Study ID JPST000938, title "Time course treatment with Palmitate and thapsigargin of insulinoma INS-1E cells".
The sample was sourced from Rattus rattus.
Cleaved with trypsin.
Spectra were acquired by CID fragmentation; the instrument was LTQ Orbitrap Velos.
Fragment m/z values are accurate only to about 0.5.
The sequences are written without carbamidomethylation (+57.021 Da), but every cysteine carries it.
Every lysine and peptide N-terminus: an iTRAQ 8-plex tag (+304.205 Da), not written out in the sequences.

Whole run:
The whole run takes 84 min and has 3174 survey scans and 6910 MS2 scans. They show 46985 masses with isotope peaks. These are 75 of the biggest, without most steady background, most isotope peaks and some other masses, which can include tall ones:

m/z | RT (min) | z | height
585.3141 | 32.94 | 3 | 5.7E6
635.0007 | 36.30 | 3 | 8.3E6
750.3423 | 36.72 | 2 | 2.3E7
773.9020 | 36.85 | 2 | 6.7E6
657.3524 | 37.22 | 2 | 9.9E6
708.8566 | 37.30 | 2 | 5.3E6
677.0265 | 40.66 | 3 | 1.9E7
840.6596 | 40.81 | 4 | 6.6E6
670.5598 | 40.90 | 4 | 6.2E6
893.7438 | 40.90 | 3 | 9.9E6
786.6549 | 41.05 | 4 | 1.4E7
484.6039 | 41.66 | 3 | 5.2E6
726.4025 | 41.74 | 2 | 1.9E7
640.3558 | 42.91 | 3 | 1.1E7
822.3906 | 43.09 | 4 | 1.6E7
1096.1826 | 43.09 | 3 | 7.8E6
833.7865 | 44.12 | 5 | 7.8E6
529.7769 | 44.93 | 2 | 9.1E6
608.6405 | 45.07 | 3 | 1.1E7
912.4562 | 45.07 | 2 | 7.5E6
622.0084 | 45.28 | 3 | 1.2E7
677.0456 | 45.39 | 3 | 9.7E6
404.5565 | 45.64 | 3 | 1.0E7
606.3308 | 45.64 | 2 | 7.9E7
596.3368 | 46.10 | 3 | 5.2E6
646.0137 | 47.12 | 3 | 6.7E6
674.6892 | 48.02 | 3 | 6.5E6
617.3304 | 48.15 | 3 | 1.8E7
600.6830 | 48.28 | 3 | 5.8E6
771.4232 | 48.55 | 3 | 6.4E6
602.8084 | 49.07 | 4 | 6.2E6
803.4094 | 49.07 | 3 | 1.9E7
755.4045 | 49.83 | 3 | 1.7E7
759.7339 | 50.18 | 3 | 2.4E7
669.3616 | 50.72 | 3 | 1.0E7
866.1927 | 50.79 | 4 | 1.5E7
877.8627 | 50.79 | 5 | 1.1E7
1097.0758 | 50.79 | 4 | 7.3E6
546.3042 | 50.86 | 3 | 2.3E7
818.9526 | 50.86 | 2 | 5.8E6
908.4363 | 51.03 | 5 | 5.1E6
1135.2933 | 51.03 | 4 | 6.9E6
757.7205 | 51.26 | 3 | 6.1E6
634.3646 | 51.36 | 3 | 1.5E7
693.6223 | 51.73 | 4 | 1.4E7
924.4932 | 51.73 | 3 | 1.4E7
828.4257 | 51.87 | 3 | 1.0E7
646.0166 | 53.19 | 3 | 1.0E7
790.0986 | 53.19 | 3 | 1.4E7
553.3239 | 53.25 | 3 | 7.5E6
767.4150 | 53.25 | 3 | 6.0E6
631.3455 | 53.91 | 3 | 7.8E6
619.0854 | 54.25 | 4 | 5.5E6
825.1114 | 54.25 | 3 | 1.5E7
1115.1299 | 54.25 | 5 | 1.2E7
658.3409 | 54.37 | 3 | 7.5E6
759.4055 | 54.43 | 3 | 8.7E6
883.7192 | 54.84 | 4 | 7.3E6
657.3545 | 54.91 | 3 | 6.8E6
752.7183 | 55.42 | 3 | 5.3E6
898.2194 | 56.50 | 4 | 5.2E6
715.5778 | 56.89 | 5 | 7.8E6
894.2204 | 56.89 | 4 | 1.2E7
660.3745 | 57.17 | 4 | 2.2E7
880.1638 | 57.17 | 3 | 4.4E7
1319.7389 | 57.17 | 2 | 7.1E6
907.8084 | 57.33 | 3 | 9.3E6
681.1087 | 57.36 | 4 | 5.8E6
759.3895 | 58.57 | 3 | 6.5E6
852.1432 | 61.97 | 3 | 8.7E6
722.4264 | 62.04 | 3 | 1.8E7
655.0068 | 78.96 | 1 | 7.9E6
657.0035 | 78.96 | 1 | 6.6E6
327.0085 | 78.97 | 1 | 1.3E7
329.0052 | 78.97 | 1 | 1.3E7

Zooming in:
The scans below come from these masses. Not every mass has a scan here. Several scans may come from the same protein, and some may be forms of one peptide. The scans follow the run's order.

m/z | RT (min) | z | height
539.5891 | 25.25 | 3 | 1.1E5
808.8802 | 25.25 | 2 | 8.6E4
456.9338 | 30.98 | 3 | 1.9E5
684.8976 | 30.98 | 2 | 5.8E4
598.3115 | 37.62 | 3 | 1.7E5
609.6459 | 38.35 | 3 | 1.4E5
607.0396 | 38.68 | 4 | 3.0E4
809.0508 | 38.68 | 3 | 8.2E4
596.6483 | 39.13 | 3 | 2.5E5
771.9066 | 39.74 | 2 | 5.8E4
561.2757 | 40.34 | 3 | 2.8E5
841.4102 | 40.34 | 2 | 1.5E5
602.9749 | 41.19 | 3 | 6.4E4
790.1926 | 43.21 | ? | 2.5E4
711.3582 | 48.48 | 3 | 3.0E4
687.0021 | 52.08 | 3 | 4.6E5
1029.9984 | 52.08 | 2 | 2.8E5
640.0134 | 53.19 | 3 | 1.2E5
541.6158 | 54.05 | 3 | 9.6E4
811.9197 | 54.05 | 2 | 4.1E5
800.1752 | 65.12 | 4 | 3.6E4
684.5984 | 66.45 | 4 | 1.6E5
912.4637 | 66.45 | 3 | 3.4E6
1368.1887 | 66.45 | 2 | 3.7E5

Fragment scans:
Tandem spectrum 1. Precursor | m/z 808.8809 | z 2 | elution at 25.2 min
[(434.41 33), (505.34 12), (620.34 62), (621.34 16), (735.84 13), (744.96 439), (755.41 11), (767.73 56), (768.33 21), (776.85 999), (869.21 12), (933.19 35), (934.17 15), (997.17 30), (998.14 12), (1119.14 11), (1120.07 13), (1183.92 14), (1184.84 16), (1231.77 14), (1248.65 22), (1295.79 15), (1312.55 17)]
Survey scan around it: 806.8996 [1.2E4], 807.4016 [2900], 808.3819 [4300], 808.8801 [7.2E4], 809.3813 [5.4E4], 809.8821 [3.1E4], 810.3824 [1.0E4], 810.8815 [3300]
Leading candidate: EADSM[+15.9949]AAVAEM[+15.9949]R
Posterior probability: 90%
Alternatives: none
Protein: Ecotropic viral integration site 5-like (Evi5l, A0A0G2K1A4, Rattus norvegicus)
Fragment matches:
mz,ion
434.41,b1
620.34,b3

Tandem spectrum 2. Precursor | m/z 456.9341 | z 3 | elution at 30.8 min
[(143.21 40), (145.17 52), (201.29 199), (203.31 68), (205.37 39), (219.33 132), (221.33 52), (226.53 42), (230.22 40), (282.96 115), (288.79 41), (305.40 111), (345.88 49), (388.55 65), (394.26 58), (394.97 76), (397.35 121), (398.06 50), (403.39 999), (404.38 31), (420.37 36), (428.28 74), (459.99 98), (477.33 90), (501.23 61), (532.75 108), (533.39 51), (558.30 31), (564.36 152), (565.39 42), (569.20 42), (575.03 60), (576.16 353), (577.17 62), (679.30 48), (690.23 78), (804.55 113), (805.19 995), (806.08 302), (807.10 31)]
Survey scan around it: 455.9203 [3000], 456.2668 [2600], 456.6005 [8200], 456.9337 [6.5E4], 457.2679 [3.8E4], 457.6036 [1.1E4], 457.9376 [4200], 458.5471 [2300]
Leading candidate: DGVNDIK
Posterior probability: 99%
Alternatives: none
Protein: cAMP-dependent protein kinase catalytic subunit beta (Prkacb, Q05759, Rattus norvegicus)
Fragment matches:
mz,ion
282.96,y2^2+
397.35,y4^2+
403.39,b5^2+
459.99,b6^2+
477.33,b2
558.30,b3-18
564.36,y2
565.39,y2 isotope
576.16,b3
577.17,b3 isotope
679.30,y3
690.23,b4
805.19,b5
806.08,b5 isotope

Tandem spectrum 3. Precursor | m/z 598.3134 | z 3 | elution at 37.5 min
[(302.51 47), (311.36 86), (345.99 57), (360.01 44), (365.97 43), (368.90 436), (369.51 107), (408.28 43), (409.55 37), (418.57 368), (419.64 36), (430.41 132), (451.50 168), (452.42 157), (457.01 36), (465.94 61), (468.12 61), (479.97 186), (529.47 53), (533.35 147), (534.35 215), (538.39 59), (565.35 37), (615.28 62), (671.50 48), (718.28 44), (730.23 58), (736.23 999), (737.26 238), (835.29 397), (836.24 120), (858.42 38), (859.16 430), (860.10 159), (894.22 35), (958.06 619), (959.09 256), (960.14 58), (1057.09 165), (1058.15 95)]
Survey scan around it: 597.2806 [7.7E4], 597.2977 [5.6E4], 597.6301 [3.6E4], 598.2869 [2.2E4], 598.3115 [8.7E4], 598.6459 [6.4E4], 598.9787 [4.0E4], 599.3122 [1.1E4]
Leading candidate: M[+15.9949]YDEVVDT[-18.0106]SK
Posterior probability: 75%
Alternatives: M[+15.9949]YDEVVD[-18.0106]TSK, 15%
Same sequence; the site is what is uncertain.
Protein: Acetoacetyl-CoA synthetase (Aacs, Q9JMI1, Rattus norvegicus)
Fragment matches for the leading candidate:
mz,ion
311.36,y3^2+
368.90,y4^2+
418.57,y5^2+
430.41,b4^2+
479.97,b5^2+
529.47,b6^2+
538.39,y2
615.28,b2
718.28,y4-18
730.23,b3
736.23,y4
737.26,y4 isotope
835.29,y5
836.24,y5 isotope
859.16,b4
860.10,b4 isotope

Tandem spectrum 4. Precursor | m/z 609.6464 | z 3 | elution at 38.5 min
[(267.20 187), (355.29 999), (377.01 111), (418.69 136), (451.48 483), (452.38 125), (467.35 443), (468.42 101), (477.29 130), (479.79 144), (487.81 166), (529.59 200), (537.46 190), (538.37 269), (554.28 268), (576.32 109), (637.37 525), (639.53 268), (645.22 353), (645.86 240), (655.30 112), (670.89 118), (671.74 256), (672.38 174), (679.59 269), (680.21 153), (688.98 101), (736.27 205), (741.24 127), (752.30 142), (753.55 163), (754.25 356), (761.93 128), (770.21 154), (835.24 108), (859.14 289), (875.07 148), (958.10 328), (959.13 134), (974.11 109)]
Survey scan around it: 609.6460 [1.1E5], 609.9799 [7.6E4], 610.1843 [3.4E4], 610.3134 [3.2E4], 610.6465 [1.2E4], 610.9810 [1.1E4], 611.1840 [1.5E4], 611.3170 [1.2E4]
Leading candidate: M[+31.9898]YDEVVDTSK
Posterior probability: 90%
Alternatives: none
Protein: Acetoacetyl-CoA synthetase (Aacs, Q9JMI1, Rattus norvegicus)
Fragment matches:
mz,ion
451.48,y1
452.38,y1 isotope
487.81,b5^2+
537.46,b6^2+
538.37,y2
639.53,y3
645.22,b8^2+
688.98,b9^2+
754.25,y4

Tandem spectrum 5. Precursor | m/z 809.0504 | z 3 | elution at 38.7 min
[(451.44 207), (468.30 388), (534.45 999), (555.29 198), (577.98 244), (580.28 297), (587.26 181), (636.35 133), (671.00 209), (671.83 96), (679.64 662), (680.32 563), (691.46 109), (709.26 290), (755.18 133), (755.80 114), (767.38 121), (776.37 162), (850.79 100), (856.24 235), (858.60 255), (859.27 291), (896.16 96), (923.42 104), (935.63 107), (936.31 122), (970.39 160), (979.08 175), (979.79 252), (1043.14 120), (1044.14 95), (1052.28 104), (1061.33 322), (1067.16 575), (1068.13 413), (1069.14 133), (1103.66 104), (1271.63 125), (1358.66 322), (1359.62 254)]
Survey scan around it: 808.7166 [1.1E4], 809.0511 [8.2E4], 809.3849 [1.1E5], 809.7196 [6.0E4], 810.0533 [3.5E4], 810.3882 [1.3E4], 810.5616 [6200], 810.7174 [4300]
Leading candidate: YSPDEM[+15.9949]NNSPNFEEK
Posterior probability: 99%
Alternatives: none
Protein: Gse1 coiled-coil protein (Gse1, A0A8I6AG34, Rattus norvegicus)
Fragment matches:
mz,ion
451.44,y1
468.30,b1
534.45,y6^2+
555.29,b2
577.98,y7^2+
580.28,y2
636.35,b8^2+
671.00,b9-18^2+
679.64,b9^2+
709.26,y3
767.38,b4
776.37,b11-18^2+
856.24,y4
859.27,b12^2+
923.42,b13^2+
936.31,y13^2+
970.39,y5
979.79,y14^2+
1067.16,y6
1068.13,y6 isotope
1271.63,b8
1358.66,b9
1359.62,b9 isotope

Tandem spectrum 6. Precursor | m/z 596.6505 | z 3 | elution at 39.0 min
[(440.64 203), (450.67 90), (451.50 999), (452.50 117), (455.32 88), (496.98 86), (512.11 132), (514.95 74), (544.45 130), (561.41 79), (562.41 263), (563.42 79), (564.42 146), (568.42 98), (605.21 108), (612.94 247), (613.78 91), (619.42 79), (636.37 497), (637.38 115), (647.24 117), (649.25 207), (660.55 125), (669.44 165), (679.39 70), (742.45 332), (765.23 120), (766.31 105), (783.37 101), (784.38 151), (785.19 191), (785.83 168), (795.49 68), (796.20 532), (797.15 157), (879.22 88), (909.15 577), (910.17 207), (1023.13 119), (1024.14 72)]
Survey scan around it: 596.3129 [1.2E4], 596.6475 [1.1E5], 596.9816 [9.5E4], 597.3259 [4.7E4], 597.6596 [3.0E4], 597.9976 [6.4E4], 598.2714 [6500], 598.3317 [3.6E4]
Leading candidate: DNDFINEGQK
Posterior probability: 50%
Alternatives: DNDFLNEGQK, 50%
The sequence fits with Ile and with Leu.
Protein: Phosphatidylinositol 5-phosphate 4-kinase type-2 alpha (Pip4k2a, Q9R0I8, Rattus norvegicus) (or a close relative)
Fragment matches for the leading candidate:
mz,ion
451.50,y1
452.50,y1 isotope
455.32,b5^2+
496.98,y6^2+
512.11,b6^2+
605.21,b8^2+
636.37,y3
637.38,y3 isotope
649.25,b3
669.44,b9^2+
765.23,y4
796.20,b4
797.15,b4 isotope
879.22,y5
909.15,b5
910.17,b5 isotope

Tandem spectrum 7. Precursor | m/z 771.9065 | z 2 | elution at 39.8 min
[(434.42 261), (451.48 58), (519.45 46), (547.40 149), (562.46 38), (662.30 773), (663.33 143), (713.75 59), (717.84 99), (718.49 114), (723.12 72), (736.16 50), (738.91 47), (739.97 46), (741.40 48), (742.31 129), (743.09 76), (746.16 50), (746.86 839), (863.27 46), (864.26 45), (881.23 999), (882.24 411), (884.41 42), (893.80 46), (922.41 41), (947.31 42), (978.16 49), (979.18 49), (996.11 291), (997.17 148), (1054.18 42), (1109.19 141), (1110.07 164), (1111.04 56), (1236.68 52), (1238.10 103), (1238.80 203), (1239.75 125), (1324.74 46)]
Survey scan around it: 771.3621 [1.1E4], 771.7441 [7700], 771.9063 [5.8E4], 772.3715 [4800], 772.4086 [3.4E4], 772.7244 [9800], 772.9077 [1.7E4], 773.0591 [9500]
Leading candidate: AGYRMAREER
Posterior probability: 75%
Alternatives: none
Protein: RCG61941 (rCG_61941, A6HBT5, Rattus norvegicus), if the peptide is right
Fragment matches: no ion series assigned

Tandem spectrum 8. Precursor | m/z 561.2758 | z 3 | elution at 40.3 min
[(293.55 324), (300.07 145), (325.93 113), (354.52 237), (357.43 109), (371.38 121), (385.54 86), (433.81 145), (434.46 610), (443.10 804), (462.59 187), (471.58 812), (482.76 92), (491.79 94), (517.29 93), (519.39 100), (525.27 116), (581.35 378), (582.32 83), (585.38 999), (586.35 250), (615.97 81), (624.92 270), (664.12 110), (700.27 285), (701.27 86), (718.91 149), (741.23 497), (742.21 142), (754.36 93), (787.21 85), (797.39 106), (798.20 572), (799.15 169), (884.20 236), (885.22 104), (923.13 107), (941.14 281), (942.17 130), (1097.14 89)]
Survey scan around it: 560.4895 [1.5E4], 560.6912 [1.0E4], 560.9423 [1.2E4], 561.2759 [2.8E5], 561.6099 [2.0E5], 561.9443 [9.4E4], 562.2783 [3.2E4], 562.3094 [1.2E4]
Leading candidate: EFCGPSDPEIAR
Posterior probability: 99%
Alternatives: none
Protein: Nucleoside diphosphate kinase homolog 7 (Nme7, Q9QXL7, Rattus norvegicus)
Fragment matches:
mz,ion
293.55,y5^2+
443.10,y8^2+
471.58,y9^2+
482.76,b6-18^2+
491.79,b6^2+
581.35,b2
582.32,b2 isotope
585.38,y5
586.35,y5 isotope
624.92,y11^2+
700.27,y6
701.27,y6 isotope
718.91,b10^2+
741.23,b3
742.21,b3 isotope
754.36,b11^2+
787.21,y7
798.20,b4
799.15,b4 isotope
884.20,y8
885.22,y8 isotope

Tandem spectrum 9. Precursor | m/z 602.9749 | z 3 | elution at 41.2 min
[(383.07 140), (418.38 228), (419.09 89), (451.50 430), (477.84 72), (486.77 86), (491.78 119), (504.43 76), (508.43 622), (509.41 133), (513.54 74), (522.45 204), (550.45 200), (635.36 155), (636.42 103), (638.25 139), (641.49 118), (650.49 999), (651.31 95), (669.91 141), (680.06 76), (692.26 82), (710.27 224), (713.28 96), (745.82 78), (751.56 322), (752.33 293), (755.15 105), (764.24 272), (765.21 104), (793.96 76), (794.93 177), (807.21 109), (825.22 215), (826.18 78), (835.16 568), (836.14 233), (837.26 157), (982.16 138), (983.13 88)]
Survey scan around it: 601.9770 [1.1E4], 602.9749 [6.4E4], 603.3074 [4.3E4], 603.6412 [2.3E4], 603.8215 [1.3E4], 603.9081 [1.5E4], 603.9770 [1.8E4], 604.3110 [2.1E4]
Leading candidate: GCIEAFDDSGK
Posterior probability: 99%
Alternatives: none
Protein: RAS guanyl-releasing protein 2 (Rasgrp2, P0C643, Rattus norvegicus)
Fragment matches:
mz,ion
418.38,b5^2+
451.50,y1
477.84,y6-18^2+
486.77,y6^2+
491.78,b6^2+
508.43,y2
509.41,y2 isotope
522.45,y7^2+
635.36,b3
650.49,b9^2+
669.91,b10-18^2+
692.26,y4-18
710.27,y4
764.24,b4
765.21,b4 isotope
825.22,y5
826.18,y5 isotope
835.16,b5
836.14,b5 isotope

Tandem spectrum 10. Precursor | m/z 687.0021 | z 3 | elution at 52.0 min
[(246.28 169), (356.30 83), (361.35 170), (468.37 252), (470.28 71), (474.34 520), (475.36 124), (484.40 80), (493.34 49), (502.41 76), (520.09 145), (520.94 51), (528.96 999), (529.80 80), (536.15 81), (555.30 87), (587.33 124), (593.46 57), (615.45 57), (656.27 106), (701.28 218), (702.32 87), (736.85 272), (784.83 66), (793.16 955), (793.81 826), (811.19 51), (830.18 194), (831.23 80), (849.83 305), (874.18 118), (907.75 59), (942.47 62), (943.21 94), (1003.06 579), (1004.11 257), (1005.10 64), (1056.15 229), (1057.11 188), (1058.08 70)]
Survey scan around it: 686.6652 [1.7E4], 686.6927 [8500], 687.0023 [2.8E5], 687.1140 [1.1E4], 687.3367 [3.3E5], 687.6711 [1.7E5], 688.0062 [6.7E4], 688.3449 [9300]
Leading candidate: YSTW[+31.9898]EPEENILDAR
Posterior probability: 90%
Alternatives: none
Protein: Chromobox 8 (Cbx8, A6HL67, Rattus norvegicus)
Fragment matches:
mz,ion
246.28,y2
361.35,y3
468.37,b1
474.34,y4
475.36,y4 isotope
502.41,b5^2+
528.96,y9^2+
555.30,b2
587.33,y5
593.46,y10^2+
615.45,b7^2+
656.27,b3
701.28,y6
736.85,b9^2+
793.16,b10^2+
830.18,y7
831.23,y7 isotope
849.83,b11^2+
874.18,b4
907.75,b12^2+
942.47,y8-17
943.21,b13^2+

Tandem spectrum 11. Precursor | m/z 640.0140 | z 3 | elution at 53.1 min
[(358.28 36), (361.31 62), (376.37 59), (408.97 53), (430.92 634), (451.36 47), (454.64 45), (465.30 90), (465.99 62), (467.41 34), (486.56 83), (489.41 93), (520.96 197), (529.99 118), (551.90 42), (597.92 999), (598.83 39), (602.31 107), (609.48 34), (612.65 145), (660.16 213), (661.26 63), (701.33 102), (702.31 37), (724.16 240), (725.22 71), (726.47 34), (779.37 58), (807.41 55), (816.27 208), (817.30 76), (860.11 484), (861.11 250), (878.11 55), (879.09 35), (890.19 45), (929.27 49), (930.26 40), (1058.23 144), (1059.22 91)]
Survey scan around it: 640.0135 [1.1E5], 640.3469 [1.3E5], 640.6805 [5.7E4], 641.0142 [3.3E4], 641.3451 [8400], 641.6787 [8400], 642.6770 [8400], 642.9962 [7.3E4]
Leading candidate: AILVDLEP[+15.9949]GTMD[-18.0106]SVR
Posterior probability: 40%
Alternatives: AILVDLEPGT[-18.0106]M[+15.9949]DSVR, 25%; AILVDLEPGTM[+15.9949]D[-18.0106]SVR, 20%
Same sequence; the site is what is uncertain.
Protein: Tubulin beta-5 chain (Tubb5, P69897, Rattus norvegicus) (or a close relative)
Fragment matches for the leading candidate:
mz,ion
430.92,y8^2+
465.30,b6^2+
486.56,y9-17^2+ or y9-18^2+
489.41,b2
520.96,b7-18^2+
529.99,b7^2+
551.90,y10^2+
602.31,b3
609.48,y11^2+
701.33,b4
702.31,b4 isotope
779.37,b12^2+
816.27,b5
817.30,b5 isotope
860.11,y8
861.11,y8 isotope

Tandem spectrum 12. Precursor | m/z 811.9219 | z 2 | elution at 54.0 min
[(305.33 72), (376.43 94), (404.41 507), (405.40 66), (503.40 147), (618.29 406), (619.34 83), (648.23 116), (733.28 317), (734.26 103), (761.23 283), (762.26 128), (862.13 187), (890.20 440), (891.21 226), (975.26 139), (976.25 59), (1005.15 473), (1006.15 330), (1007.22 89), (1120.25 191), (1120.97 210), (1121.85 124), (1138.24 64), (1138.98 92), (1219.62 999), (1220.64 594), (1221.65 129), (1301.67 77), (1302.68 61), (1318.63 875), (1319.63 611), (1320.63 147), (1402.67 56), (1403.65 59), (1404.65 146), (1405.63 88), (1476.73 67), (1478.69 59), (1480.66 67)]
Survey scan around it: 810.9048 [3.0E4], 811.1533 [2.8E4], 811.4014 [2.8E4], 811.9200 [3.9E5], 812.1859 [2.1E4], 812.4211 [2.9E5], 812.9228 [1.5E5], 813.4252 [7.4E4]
Leading candidate: VVDDEIYYFR
Posterior probability: 99%
Alternatives: none
Protein: Polybromo 1 (Pbrm1, A0A8I5ZMW9, Rattus norvegicus)
Fragment matches:
mz,ion
404.41,b1
405.40,b1 isotope
503.40,b2 or y7^2+
618.29,b3
619.34,b3 isotope
648.23,y4
733.28,b4
734.26,b4 isotope
761.23,y5
762.26,y5 isotope
862.13,b5
890.20,y6
891.21,y6 isotope
975.26,b6
976.25,b6 isotope
1005.15,y7
1006.15,y7 isotope
1120.25,y8
1138.24,b7
1219.62,y9
1220.64,y9 isotope
1301.67,b8
1302.68,b8 isotope

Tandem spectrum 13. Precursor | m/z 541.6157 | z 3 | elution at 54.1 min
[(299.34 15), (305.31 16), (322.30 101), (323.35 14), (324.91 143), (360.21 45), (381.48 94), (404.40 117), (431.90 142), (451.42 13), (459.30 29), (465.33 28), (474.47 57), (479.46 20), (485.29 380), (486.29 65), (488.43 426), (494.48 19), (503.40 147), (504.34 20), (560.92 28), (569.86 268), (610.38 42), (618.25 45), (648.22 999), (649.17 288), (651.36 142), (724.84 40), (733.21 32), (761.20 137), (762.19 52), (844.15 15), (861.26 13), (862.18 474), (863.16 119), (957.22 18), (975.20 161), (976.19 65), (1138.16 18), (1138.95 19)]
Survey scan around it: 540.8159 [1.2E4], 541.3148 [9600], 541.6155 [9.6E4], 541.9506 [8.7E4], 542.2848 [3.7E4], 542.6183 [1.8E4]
The same neutral mass as scan 12, in a different charge state and at about the same time. The peaks in common include scan 12's b1, b3, b4, b5, b6, y4 and y5.
Leading candidate: VVDDEIYYFR
Posterior probability: 99%
Alternatives: none
Protein: Polybromo 1 (Pbrm1, A0A8I5ZMW9, Rattus norvegicus)
Fragment matches:
mz,ion
322.30,y2
324.91,y4^2+
381.48,y5^2+
404.40,b1
431.90,b5^2+
485.29,y3
486.29,y3 isotope
488.43,b6^2+
503.40,y7^2+ or b2
569.86,b7^2+
610.38,y9^2+
618.25,b3
648.22,y4
649.17,y4 isotope
651.36,b8^2+
724.84,b9^2+
733.21,b4
761.20,y5
762.19,y5 isotope
862.18,b5
863.16,b5 isotope
975.20,b6
976.19,b6 isotope

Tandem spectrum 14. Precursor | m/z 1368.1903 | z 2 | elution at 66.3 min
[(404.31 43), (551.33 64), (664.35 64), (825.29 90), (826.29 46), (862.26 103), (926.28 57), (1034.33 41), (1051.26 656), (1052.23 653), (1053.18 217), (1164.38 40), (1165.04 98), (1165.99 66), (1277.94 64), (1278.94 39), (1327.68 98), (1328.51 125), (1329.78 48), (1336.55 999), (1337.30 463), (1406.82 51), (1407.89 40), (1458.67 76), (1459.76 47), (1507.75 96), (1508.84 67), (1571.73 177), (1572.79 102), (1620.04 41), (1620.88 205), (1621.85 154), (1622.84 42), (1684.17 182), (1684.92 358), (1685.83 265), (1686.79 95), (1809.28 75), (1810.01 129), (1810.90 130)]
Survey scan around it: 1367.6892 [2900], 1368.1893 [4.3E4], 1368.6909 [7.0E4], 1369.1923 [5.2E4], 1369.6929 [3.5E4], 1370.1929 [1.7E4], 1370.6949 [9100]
Leading candidate: VFIM[+15.9949]DNCEELIPEYLNFIR
Posterior probability: 99%
Alternatives: none
Protein: Heat shock protein HSP 90-alpha (Hsp90aa1, P82995, Rattus norvegicus)
Fragment matches:
mz,ion
404.31,b1
551.33,b2
664.35,b3
825.29,y6
826.29,y6 isotope
926.28,b5
1051.26,y8
1277.94,y10
1278.94,y10 isotope
1329.78,b8
1406.82,y11
1407.89,y11 isotope
1458.67,b9
1459.76,b9 isotope
1571.73,b10
1572.79,b10 isotope
1684.92,b11
1685.83,b11 isotope
1810.01,y14
1810.90,y14 isotope

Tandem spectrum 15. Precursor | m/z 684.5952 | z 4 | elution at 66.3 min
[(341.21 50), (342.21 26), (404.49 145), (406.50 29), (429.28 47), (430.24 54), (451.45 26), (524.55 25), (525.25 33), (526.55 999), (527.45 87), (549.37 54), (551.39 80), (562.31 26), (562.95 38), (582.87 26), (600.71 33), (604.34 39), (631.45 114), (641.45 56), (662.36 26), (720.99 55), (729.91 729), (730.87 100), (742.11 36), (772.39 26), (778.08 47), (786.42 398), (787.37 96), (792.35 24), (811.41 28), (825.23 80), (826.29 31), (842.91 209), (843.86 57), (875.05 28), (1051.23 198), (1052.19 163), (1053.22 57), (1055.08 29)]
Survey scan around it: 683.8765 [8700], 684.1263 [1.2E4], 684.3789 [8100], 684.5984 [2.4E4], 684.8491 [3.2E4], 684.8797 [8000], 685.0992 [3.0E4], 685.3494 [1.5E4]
Leading candidate: VFIM[+15.9949]DNCEELIPEYLNFIR
Posterior probability: 90%
Alternatives: none
Protein: Heat shock protein HSP 90-alpha (Hsp90aa1, P82995, Rattus norvegicus)
Fragment matches:
mz,ion
404.49,b1
526.55,y8^2+
549.37,y4
551.39,b2
582.87,y9^2+
662.36,y5
729.91,b9^2+
786.42,b10^2+
811.41,b4
842.91,b11^2+

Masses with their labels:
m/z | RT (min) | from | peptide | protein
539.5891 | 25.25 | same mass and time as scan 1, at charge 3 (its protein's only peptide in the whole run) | EADSM[+15.9949]AAVAEM[+15.9949]R | Evi5l (rests on one peptide)
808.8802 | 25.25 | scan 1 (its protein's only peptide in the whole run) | EADSM[+15.9949]AAVAEM[+15.9949]R | Evi5l (rests on one peptide)
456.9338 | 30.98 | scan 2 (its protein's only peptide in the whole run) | DGVNDIK | Prkacb (rests on one peptide)
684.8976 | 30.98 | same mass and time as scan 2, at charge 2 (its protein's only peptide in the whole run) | DGVNDIK | Prkacb (rests on one peptide)
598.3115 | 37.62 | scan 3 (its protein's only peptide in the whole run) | M[+15.9949]YDEVVDT[-18.0106]SK (site uncertain) | Aacs (rests on one peptide)
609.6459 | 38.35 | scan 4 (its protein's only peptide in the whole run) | M[+31.9898]YDEVVDTSK | Aacs (rests on one peptide)
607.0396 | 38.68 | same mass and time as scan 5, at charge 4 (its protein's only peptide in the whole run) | YSPDEM[+15.9949]NNSPNFEEK | Gse1 (rests on one peptide)
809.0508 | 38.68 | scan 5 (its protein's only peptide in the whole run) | YSPDEM[+15.9949]NNSPNFEEK | Gse1 (rests on one peptide)
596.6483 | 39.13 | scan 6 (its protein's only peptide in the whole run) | DNDFINEGQK (I or L uncertain) | Pip4k2a (or a close relative) (rests on one peptide)
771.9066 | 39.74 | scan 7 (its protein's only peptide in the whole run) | AGYRMAREER (uncertain) | RCG61941 (A6HBT5), if the peptide is right (rests on one peptide)
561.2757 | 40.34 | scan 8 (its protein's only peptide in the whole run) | EFCGPSDPEIAR | Nme7 (rests on one peptide)
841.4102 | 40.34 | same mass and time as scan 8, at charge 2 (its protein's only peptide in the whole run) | EFCGPSDPEIAR | Nme7 (rests on one peptide)
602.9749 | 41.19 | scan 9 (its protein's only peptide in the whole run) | GCIEAFDDSGK | Rasgrp2 (rests on one peptide)
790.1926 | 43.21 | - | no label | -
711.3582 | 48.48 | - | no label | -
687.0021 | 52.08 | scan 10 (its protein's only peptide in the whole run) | YSTW[+31.9898]EPEENILDAR | Cbx8 (rests on one peptide)
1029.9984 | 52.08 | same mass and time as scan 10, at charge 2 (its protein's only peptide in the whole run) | YSTW[+31.9898]EPEENILDAR | Cbx8 (rests on one peptide)
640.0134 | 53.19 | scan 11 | AILVDLEP[+15.9949]GTMD[-18.0106]SVR (site uncertain) | Tubb5 (or a close relative)
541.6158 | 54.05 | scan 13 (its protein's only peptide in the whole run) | VVDDEIYYFR | Pbrm1 (rests on one peptide)
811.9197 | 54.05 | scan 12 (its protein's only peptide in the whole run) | VVDDEIYYFR | Pbrm1 (rests on one peptide)
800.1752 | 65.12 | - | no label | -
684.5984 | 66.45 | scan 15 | VFIM[+15.9949]DNCEELIPEYLNFIR | Hsp90aa1
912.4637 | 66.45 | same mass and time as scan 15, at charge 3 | VFIM[+15.9949]DNCEELIPEYLNFIR | Hsp90aa1
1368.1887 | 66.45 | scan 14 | VFIM[+15.9949]DNCEELIPEYLNFIR | Hsp90aa1